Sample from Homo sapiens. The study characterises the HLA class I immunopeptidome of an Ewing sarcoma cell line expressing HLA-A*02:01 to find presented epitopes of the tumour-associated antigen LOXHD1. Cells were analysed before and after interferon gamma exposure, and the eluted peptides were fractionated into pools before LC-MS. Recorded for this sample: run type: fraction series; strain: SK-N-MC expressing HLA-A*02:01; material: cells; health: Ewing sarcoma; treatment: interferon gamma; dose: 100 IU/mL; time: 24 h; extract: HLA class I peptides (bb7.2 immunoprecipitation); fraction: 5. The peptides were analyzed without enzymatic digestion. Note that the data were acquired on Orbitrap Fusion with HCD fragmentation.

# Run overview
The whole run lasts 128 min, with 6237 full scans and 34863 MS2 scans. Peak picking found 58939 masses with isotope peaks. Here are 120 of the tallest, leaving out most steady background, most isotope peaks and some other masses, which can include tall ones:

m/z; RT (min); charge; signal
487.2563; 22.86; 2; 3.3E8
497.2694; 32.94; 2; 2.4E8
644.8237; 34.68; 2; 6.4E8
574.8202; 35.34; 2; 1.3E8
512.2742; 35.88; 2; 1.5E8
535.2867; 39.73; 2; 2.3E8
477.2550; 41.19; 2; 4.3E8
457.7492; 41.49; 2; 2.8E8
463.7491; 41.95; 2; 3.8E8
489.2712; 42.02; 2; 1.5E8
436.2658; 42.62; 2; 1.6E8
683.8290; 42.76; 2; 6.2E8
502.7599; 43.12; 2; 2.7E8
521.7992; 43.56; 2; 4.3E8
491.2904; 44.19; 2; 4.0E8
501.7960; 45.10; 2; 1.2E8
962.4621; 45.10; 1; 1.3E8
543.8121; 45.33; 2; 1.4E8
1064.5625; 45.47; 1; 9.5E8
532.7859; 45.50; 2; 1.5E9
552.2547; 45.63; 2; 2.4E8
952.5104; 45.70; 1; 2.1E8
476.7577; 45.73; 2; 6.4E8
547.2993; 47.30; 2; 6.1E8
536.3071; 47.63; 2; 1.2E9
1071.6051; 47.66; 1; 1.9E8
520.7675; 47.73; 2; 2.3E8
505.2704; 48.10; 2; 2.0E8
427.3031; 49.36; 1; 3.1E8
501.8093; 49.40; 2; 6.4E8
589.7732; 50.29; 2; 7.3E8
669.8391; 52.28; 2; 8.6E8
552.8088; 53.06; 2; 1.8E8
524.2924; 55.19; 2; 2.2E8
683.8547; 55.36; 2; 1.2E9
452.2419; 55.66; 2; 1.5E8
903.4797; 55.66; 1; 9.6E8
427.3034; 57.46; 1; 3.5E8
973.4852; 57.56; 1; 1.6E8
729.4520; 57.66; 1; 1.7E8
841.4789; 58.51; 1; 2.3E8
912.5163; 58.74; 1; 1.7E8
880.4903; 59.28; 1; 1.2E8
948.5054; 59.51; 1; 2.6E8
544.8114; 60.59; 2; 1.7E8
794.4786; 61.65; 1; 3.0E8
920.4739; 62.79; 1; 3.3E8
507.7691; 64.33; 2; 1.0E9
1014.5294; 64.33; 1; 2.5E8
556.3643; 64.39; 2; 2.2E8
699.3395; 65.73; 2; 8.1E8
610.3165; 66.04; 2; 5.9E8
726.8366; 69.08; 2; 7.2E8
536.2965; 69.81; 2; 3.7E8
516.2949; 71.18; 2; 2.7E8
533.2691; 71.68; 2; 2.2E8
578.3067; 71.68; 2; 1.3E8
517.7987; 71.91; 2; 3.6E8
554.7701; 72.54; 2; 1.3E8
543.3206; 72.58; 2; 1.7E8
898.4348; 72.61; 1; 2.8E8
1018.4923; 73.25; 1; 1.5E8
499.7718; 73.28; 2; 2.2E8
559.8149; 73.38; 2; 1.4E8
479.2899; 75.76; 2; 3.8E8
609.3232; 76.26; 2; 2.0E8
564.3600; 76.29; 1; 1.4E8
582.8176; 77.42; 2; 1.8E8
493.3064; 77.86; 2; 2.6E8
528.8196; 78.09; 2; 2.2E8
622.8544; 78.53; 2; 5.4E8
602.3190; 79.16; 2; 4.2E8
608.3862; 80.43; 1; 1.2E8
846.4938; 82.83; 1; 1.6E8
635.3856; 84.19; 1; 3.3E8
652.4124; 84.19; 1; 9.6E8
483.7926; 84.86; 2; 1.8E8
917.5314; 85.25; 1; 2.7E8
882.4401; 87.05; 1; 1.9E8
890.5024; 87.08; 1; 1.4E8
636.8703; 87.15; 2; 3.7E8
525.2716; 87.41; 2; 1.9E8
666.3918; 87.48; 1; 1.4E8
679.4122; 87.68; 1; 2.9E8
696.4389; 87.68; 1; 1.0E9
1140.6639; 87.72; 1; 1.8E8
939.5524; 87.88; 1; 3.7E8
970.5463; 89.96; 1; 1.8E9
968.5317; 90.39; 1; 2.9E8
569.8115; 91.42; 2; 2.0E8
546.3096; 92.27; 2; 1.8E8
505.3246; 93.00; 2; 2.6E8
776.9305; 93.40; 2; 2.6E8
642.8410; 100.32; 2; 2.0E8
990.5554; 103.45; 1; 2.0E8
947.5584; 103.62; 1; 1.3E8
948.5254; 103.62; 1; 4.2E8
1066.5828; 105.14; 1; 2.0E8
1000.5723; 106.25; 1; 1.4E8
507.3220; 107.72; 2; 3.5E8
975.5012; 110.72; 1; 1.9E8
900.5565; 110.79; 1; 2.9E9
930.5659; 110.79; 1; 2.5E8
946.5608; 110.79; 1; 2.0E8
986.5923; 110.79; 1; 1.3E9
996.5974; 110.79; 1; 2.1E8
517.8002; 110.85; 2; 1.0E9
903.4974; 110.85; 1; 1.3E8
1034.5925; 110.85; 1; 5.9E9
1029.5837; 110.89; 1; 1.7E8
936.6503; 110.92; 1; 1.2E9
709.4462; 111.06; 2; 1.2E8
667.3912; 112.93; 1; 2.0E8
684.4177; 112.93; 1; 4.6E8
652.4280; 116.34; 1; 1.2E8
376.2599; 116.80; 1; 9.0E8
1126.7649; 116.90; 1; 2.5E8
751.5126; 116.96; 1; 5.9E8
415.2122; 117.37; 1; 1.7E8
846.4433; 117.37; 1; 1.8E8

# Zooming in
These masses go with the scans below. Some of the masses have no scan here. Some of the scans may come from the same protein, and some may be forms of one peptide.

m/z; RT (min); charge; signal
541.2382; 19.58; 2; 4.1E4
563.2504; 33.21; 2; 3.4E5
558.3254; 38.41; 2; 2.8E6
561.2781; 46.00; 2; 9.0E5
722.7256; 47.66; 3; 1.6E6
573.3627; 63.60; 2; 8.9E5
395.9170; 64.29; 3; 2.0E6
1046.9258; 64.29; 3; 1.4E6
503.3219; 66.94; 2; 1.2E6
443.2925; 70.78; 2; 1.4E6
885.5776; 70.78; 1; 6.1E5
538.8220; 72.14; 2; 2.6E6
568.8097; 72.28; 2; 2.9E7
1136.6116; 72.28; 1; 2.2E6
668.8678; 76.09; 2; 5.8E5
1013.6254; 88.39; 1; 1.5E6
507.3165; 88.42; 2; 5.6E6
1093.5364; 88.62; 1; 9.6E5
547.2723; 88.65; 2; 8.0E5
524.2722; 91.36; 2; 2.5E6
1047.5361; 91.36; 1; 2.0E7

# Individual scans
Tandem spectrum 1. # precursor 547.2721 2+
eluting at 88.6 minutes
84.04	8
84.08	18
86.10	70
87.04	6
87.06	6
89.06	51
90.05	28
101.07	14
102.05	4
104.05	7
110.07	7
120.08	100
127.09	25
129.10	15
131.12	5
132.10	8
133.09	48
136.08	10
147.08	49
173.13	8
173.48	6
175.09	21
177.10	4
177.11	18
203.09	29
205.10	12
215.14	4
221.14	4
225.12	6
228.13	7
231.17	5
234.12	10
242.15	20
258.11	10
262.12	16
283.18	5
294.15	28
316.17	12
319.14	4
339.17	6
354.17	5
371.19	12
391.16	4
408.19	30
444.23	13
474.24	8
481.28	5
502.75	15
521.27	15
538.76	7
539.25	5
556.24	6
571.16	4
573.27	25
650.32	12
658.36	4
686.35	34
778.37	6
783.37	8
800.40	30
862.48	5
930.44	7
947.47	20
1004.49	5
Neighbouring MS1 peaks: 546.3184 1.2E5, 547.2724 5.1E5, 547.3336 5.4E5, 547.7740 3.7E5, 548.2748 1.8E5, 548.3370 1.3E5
Ranked matches:
* AMLQELNFGA, very strong, 99%
Protein: Protein arginine N-methyltransferase 5 (PRMT5, O14744)
Fragment matches:
84.04 immonium E-18
86.10 immonium L/I
87.06 immonium N
90.05 y1
101.07 immonium Q
102.05 immonium E
104.05 immonium M
120.08 immonium F
147.08 y2
175.09 a2
177.10 internal-FG-28
203.09 b2
205.10 internal-FG
228.13 internal-LN
234.12 internal-NF-28
242.15 internal-LQ
258.11 internal-QE
262.12 internal-NF
294.15 y3
316.17 b3
319.14 internal-NFG
371.19 internal-LQE
391.16 y4-17
408.19 y4
444.23 b4
521.27 y5
538.76 precursor-17^2
556.24 b5-17
573.27 b5
650.32 y6
658.36 a6
686.35 b6
778.37 y7
783.37 b7-17
800.40 b7
930.44 b8-17
947.47 b8
1004.49 b9

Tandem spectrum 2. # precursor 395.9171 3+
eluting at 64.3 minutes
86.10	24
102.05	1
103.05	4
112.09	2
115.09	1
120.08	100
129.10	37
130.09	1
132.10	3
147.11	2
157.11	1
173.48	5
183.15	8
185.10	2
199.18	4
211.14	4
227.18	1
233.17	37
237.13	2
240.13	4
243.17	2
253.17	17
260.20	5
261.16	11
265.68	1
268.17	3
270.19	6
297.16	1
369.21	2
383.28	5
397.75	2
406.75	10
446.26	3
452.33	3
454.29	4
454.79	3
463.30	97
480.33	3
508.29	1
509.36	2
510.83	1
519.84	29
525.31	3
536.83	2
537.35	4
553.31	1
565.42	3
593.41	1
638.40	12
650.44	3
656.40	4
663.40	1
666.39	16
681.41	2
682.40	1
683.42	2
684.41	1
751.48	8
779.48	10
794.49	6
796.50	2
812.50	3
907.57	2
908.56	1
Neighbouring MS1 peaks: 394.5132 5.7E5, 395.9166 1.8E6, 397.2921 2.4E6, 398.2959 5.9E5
Ranked matches:
* FLIRPIGEKL, very strong, 98%
Protein: Arsenite methyltransferase (AS3MT, Q9HBK9)
Fragment matches:
86.10 immonium L/I
102.05 immonium E
112.09 immonium R-17
120.08 immonium F
132.10 y1
183.15 internal-PI-28
199.18 internal-LI-28
211.14 internal-PI
227.18 internal-LI
233.17 a2
243.17 y2-17
260.20 y2
261.16 b2
265.68 b4^2
268.17 internal-PIG
270.19 internal-IR
383.28 internal-LIR
397.75 y7-18^2
406.75 y7^2
446.26 y4
454.29 y8-18^2
454.79 y8-17^2
463.30 y8^2
480.33 internal-LIRP
510.83 y9-18^2
519.84 y9^2
525.31 internal-PIGEK
656.40 y6
794.49 y7-18
812.50 y7
907.57 y8-18
908.56 y8-17

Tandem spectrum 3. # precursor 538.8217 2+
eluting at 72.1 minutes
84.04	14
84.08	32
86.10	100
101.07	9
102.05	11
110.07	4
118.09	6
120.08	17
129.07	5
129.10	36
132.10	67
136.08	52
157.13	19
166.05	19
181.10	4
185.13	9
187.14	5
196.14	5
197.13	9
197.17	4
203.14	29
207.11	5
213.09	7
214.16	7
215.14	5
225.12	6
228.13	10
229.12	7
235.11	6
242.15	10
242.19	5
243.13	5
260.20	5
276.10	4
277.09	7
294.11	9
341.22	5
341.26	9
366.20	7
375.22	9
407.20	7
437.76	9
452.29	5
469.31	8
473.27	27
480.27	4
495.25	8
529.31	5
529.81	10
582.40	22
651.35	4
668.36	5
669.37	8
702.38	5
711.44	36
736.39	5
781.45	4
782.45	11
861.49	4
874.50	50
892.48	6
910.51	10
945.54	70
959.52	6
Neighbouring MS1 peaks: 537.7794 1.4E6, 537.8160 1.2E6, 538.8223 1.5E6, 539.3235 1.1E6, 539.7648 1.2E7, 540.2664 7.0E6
Ranked matches:
* KLVQIEYAL, very strong, 99%
Protein: Proteasome subunit alpha type-2 (PSMA2, P25787)
Fragment matches:
84.04 immonium E-18
84.08 immonium K-17
86.10 immonium L/I
101.07 immonium Q
102.05 immonium E
132.10 y1
136.08 immonium Y
203.14 y2
207.11 internal-YA-28
214.16 internal-QI-28
215.14 internal-IE-28
225.12 internal-IE-18
228.13 internal-VQ
235.11 internal-YA
242.15 internal-QI
242.19 b2
243.13 internal-IE
341.22 internal-LVQ
341.26 b3
366.20 y3
437.76 b7^2
452.29 b4-17
469.31 b4
473.27 b8^2
495.25 y4
582.40 b5
711.44 b6
736.39 y6
874.50 b7
945.54 b8
Further peaks fit a co-eluting peptide: ALEQFIKEV (2+), giving y1 118.09, b2 185.13, y3 375.22, b6 702.38, y7 892.48, b8 959.52

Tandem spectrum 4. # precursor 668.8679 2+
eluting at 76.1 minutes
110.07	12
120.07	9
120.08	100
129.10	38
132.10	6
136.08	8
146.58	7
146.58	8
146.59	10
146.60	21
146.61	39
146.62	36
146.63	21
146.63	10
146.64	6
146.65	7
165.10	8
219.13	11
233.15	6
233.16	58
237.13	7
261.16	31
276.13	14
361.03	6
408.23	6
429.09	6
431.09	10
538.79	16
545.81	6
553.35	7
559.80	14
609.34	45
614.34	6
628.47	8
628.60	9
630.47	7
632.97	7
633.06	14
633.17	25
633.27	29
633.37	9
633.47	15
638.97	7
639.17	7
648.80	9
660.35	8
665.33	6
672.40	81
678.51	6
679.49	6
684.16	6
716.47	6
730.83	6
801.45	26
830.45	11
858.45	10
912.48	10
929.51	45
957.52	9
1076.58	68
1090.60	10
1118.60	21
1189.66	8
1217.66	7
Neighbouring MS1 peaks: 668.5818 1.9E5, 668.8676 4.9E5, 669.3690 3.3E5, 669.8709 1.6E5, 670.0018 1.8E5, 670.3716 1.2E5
Ranked matches:
* FLFQEPRSIVT, very strong, 99%
Protein: Protein TASOR (TASOR, Q9UK61)
Fragment matches:
120.07 y1
120.08 immonium F
219.13 y2
233.16 a2
261.16 b2
276.13 internal-FQ
408.23 b3
538.79 y9^2
553.35 internal-PRSIV
559.80 b9^2
609.34 b10^2
660.35 precursor-17^2
665.33 b5
672.40 y6
801.45 y7
912.48 y8-17
929.51 y8
1076.58 y9
1090.60 a9
1118.60 b9
1189.66 y10
1217.66 b10

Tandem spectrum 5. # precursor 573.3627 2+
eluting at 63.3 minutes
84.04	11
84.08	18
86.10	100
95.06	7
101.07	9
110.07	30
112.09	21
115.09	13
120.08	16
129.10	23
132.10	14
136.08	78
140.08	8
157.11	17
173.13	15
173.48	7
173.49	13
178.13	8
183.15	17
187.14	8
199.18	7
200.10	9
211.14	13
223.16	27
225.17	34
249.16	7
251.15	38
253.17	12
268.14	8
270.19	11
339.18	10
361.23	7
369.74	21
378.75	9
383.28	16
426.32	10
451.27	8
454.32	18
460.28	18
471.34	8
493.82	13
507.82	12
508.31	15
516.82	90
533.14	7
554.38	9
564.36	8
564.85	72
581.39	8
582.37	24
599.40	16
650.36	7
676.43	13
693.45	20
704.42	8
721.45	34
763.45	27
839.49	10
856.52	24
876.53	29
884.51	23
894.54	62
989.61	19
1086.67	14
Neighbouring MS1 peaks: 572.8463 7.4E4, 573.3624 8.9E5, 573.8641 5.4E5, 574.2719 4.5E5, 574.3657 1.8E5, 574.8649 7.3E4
Ranked matches:
* RLIAQRYLL, very strong, 99%
Protein: Proteasome subunit alpha type-4 (PSMA4, P25789)
Fragment matches:
84.04 immonium Q-17
86.10 immonium L/I
101.07 immonium Q
112.09 immonium R-17
132.10 y1
136.08 immonium Y
200.10 internal-AQ
253.17 b2-17
270.19 b2
361.23 b6-17^2
369.74 b6^2
383.28 b3
426.32 a4
451.27 b7^2
454.32 b4
507.82 b8^2
554.38 a5
564.36 y4
564.85 precursor-17^2
582.37 b5
721.45 b6-17
763.45 y6
876.53 y7
884.51 b7-17
989.61 y8

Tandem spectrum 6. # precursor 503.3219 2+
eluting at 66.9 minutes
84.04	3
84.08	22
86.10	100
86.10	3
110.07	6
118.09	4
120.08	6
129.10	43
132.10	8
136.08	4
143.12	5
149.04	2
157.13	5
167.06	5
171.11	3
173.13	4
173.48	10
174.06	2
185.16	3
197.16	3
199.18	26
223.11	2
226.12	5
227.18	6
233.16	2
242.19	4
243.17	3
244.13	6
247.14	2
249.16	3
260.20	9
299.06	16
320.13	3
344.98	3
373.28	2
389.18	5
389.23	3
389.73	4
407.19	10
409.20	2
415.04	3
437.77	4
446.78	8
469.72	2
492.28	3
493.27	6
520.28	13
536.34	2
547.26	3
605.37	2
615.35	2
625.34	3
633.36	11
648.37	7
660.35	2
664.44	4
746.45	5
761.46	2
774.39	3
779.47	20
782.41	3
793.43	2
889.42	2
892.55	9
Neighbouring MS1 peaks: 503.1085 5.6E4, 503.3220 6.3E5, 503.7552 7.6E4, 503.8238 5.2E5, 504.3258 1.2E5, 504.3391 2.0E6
Ranked matches:
* IIDKYIKL, very strong, 99%
Protein: All-trans-retinol 13,14-reductase (RETSAT, Q6NUM9)
Fragment matches:
84.08 immonium K-17
86.10 immonium L/I
132.10 y1
136.08 immonium Y
199.18 a2
227.18 b2
242.19 y2-18
243.17 y2-17
244.13 internal-DK
260.20 y2
373.28 y3
407.19 internal-DKY
437.77 b7^2
446.78 y7^2
520.28 internal-IDKY
536.34 y4
605.37 a5
615.35 b5-18
633.36 b5
664.44 y5
746.45 b6
761.46 y6-18
779.47 y6
892.55 y7

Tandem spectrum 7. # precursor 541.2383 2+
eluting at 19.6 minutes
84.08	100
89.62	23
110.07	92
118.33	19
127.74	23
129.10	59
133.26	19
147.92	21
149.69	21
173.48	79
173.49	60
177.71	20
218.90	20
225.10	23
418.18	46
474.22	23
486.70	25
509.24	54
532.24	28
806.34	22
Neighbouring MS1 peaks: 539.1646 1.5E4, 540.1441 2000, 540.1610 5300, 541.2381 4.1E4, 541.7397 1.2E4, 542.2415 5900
Ranked matches: unidentified

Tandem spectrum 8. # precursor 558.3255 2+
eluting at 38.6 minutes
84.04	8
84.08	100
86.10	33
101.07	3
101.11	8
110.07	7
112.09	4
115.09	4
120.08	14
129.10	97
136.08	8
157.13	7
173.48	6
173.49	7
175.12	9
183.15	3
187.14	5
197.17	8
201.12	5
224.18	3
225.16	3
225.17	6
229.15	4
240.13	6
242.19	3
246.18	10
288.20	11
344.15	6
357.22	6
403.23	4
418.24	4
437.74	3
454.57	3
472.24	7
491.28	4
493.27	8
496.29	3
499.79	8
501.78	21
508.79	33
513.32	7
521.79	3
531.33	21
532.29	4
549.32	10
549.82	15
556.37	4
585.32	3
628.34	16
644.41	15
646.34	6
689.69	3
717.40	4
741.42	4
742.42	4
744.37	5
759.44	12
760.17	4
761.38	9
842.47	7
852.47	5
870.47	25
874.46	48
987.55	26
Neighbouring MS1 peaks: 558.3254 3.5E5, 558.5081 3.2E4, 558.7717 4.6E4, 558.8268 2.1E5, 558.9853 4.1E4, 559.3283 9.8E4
Ranked matches:
* KLDDIKDRI, very strong, 99%
Protein: Serine/threonine-protein kinase N2 (PKN2, Q16513)
Fragment matches:
84.08 immonium K-17
86.10 immonium L/I
101.11 a1
112.09 immonium R-17
224.18 b2-18
225.16 b2-17
242.19 b2
288.20 y2
344.15 internal-LDD
357.22 b3
403.23 y3
437.74 y7^2
472.24 b4
513.32 y4-18
531.33 y4
549.32 precursor-18^2
549.82 precursor-17^2
585.32 b5
644.41 y5
741.42 y6-18
759.44 y6
874.46 y7
987.55 y8

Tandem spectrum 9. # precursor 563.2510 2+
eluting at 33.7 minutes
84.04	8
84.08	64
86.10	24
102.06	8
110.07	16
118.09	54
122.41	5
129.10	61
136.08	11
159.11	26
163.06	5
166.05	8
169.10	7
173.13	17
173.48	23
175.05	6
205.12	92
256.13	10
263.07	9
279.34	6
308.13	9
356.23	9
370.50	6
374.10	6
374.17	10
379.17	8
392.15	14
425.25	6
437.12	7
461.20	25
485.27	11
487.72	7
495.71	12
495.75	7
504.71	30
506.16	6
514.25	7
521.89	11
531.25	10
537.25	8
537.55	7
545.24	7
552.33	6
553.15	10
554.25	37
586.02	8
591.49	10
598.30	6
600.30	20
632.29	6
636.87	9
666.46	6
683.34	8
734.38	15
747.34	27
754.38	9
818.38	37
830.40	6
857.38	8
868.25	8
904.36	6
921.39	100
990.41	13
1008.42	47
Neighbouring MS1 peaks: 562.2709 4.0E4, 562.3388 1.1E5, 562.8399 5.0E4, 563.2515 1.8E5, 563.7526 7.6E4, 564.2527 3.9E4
Ranked matches:
* KLNEDM[Oxidation]ACSV, very strong, 99%
Protein: Proteasome subunit alpha type-4 (PSMA4, P25789)
Fragment matches:
84.04 immonium E-18
84.08 immonium K-17
86.10 immonium L/I
102.06 immonium E
118.09 y1
175.05 internal-AC
205.12 y2
263.07 internal-DM[Oxidation]
308.13 y3
356.23 b3
374.17 b6^2
379.17 y4
437.12 internal-DM[Oxidation]AC
461.20 b8^2
485.27 b4
495.71 b9-18^2
504.71 b9^2
506.16 internal-NEDM[Oxidation]
531.25 precursor-64^2
554.25 precursor-18^2
600.30 b5
683.34 b6-64
747.34 b6
754.38 b7-64
818.38 b7
904.36 b8-17
921.39 b8
990.41 b9-18
1008.42 b9

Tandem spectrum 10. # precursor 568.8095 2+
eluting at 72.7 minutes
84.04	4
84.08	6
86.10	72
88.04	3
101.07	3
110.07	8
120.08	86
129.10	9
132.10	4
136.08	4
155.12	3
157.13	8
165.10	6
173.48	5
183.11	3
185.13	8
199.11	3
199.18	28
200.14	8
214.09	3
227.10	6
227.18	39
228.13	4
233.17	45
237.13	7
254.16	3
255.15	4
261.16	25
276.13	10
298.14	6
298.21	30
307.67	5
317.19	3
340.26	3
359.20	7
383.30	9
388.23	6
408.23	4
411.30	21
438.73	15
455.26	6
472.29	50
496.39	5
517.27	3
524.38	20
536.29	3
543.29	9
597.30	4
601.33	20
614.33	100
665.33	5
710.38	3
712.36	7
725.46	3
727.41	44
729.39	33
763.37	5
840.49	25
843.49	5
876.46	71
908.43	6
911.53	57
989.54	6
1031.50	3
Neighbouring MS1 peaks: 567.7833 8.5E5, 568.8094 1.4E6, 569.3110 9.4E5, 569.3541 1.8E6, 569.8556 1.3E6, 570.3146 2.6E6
Compared with scan 4, the neutral mass is about 200.12 Da lighter. Shared peaks include scan 4's b2, b3 and b5. Moved by the same mass, divided by the ion's charge: scan 4's y6 to 472.29 (y4 here), y7 to 601.33 (y5 here), y8 to 729.39 (y6 here), y9 to 876.46 (y7 here), y9^2 to 438.73 (y7^2 here).
Ranked matches:
* FLFQEPRSI, very strong, 99%
Protein: Protein TASOR (TASOR, Q9UK61)
Fragment matches:
84.04 immonium E-18
86.10 immonium L/I
101.07 immonium Q
120.08 immonium F
132.10 y1
199.11 internal-EP-28
227.10 internal-EP
228.13 y4-17^2
233.17 a2
254.16 internal-PR
261.16 b2
276.13 internal-FQ
408.23 b3
438.73 y7^2
455.26 y4-17
472.29 y4
536.29 b4
601.33 y5
665.33 b5
712.36 y6-17
729.39 y6
876.46 y7
989.54 y8
Further peaks fit a co-eluting peptide: LLAILPEAARA (2+), giving b2 227.18, b3 298.21, y3 317.19, y4 388.23, b4 411.30, y5 517.27, b5 524.38, y6 614.33, y7 727.41, y8 840.49, y9 911.53

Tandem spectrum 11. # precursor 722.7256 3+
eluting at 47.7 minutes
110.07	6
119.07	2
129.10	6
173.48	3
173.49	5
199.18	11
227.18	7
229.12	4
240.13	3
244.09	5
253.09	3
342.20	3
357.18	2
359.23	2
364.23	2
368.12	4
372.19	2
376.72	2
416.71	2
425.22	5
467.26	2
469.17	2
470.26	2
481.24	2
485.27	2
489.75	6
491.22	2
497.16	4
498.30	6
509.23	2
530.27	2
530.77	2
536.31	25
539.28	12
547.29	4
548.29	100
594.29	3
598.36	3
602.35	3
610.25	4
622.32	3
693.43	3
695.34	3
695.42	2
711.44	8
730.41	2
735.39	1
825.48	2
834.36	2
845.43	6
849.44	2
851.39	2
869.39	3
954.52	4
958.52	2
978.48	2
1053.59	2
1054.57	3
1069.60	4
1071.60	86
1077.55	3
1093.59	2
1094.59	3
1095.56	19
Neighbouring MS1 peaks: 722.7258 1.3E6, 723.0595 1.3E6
Ranked matches: unidentified

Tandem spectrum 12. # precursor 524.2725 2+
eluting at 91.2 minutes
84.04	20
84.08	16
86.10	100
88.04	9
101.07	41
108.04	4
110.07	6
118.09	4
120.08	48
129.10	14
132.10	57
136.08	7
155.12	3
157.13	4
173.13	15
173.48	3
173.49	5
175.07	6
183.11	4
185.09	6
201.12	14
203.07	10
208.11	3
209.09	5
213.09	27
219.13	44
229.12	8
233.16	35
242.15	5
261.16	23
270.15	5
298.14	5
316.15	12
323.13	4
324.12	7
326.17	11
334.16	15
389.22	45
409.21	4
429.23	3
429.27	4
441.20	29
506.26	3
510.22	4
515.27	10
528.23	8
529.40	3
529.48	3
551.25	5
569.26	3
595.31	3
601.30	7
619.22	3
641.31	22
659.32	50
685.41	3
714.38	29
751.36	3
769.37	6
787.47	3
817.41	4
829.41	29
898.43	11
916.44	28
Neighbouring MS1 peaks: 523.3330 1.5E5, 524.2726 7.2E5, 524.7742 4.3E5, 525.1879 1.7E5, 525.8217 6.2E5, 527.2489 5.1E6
Ranked matches:
* FLQPDLDSL, very strong, 99%
Protein: Myb-binding protein 1A (MYBBP1A, Q9BQG0)
Fragment matches:
84.04 immonium Q-17
86.10 immonium L/I
88.04 immonium D
101.07 immonium Q
120.08 immonium F
132.10 y1
175.07 internal-DS-28
185.09 internal-PD-28
201.12 y2-18
203.07 internal-DS
213.09 internal-PD
219.13 y2
229.12 internal-DL
233.16 a2
242.15 internal-LQ
261.16 b2
316.15 y3-18
326.17 internal-PDL
334.16 y3
389.22 b3
429.23 y4-18
441.20 internal-PDLD
515.27 precursor-18^2
528.23 internal-PDLDS
601.30 b5
641.31 y6-18
659.32 y6
714.38 b6
769.37 y7-18
829.41 b7
898.43 b8-18
916.44 b8

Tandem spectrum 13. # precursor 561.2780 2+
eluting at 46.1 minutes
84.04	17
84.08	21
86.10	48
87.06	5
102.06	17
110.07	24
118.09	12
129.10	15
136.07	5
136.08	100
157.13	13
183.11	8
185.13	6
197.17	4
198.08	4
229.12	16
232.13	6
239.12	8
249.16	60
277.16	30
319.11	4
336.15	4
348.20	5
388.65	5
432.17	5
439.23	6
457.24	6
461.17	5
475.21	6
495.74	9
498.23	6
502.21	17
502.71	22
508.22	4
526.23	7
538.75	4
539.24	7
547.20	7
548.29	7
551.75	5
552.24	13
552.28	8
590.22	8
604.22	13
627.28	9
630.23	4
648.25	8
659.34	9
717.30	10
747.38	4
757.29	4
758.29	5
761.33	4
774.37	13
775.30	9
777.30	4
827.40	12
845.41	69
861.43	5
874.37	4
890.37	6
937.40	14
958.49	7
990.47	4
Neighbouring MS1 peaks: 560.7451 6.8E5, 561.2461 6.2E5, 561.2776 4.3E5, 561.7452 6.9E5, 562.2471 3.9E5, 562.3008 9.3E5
Ranked matches:
* YLADTTHTSL, very strong, 99%
Protein: Peroxisomal ATPase PEX6 (PEX6, Q13608)
Fragment matches:
86.10 immonium L/I
110.07 immonium H
136.08 immonium Y
157.13 internal-LA-28
185.13 internal-LA
239.12 internal-TH
249.16 a2
277.16 b2
348.20 b3
439.23 y4-18
457.24 y4
495.74 b9^2
552.28 precursor-18^2
659.34 y6
774.37 y7
827.40 y8-18
845.41 y8
958.49 y9
990.47 b9

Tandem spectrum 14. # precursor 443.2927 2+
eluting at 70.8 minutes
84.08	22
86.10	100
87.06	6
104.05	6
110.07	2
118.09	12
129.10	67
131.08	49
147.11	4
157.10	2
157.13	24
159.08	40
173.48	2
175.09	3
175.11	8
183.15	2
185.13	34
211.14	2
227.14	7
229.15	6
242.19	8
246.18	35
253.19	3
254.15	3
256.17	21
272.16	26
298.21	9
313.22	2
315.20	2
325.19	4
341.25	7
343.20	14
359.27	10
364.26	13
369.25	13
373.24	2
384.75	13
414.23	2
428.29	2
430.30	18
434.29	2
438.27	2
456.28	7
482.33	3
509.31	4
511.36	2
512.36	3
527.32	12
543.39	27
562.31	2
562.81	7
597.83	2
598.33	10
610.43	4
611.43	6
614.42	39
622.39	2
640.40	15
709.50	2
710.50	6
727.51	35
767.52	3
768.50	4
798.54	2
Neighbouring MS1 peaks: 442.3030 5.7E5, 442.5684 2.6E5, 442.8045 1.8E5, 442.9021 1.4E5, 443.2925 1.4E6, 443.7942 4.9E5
Ranked matches:
* SALALAIKV, very strong, 99%
Protein: Proteasome subunit alpha type-4 (PSMA4, P25789)
Fragment matches:
84.08 immonium K-17
86.10 immonium L/I
118.09 y1
131.08 a2
157.13 internal-AL-28
159.08 b2
185.13 internal-AL
229.15 y2-17
242.19 internal-IK
246.18 y2
254.15 b3-18
256.17 internal-ALA
272.16 b3
298.21 internal-LAL
313.22 internal-AIK
315.20 a4
325.19 b4-18
343.20 b4
359.27 y3
364.26 y7^2
369.25 internal-ALAL
384.75 b8^2
428.29 a5
430.30 y4
434.29 precursor-18^2
438.27 b5-18
456.28 b5
509.31 b6-18
527.32 b6
543.39 y5
614.42 y6
622.39 b7-18
640.40 b7
727.51 y7
768.50 b8
798.54 y8
Further peaks fit a co-eluting peptide: KVLGIVVGV (2+), giving y2 175.11, b3 341.25, y4 373.24, b5 511.36, b6 610.43, b7 709.50

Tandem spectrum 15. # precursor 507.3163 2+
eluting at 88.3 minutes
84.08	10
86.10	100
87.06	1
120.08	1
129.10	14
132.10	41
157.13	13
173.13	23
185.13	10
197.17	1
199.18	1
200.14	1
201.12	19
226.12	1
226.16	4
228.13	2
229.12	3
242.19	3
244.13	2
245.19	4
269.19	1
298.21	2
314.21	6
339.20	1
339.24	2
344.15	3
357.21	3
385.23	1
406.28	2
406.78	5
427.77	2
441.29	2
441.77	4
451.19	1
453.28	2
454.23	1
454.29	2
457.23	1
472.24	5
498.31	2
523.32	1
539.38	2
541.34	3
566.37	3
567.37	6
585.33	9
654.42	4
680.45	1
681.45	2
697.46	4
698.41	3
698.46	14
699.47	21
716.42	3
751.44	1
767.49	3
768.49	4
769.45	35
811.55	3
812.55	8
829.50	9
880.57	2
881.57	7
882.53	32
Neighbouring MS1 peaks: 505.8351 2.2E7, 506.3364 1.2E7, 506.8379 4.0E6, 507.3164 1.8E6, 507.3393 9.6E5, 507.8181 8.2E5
Ranked matches:
* ALLKDLDIL, very strong, 99%
Protein: Centromere protein Q (CENPQ, Q7L2Z9)
Fragment matches:
84.08 immonium K-17
86.10 immonium L/I
132.10 y1
157.13 a2
185.13 b2
201.12 internal-DL-28
229.12 internal-DL
242.19 internal-LK
244.13 internal-KD
245.19 y2
298.21 b3
344.15 internal-DLD
357.21 internal-LKD
385.23 b7^2
441.77 b8^2
457.23 internal-DLDI
472.24 internal-KDLD
498.31 precursor-18^2
523.32 b5-18
541.34 b5
654.42 b6
698.41 y6-18
716.42 y6
751.44 b7-18
769.45 b7
829.50 y7
882.53 b8

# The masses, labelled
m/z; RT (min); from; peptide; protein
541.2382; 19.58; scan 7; unassigned; -
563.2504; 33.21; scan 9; KLNEDM[Oxidation]ACSV; PSMA4
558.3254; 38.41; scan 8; KLDDIKDRI; PKN2
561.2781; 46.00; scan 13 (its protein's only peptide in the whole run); YLADTTHTSL; PEX6 (rests on one peptide)
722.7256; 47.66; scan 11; unassigned; -
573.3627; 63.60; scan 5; RLIAQRYLL; PSMA4
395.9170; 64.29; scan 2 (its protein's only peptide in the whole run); FLIRPIGEKL; AS3MT (rests on one peptide)
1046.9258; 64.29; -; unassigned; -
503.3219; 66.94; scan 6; IIDKYIKL; RETSAT
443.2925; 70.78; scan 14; SALALAIKV; PSMA4
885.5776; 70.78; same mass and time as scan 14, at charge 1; SALALAIKV; PSMA4
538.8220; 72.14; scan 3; KLVQIEYAL; PSMA2
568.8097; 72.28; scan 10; FLFQEPRSI; TASOR
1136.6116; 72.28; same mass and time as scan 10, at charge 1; FLFQEPRSI; TASOR
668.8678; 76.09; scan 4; FLFQEPRSIVT; TASOR
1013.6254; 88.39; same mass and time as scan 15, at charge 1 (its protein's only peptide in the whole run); ALLKDLDIL; CENPQ (rests on one peptide)
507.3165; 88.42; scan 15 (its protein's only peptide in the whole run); ALLKDLDIL; CENPQ (rests on one peptide)
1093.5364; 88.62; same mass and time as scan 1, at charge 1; AMLQELNFGA; PRMT5
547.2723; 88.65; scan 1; AMLQELNFGA; PRMT5
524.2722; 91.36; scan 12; FLQPDLDSL; MYBBP1A
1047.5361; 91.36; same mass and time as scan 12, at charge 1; FLQPDLDSL; MYBBP1A

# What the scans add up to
- Scans 4 and 10: 2 peptides of Protein TASOR (TASOR, Q9UK61). These scans cover residues 494-504 of its 1670 residues.
- Scans 5, 9 and 14: 3 peptides of Proteasome subunit alpha type-4 (PSMA4, P25789). These scans cover residues 67-76, 91-99 and 188-196 of its 261 residues.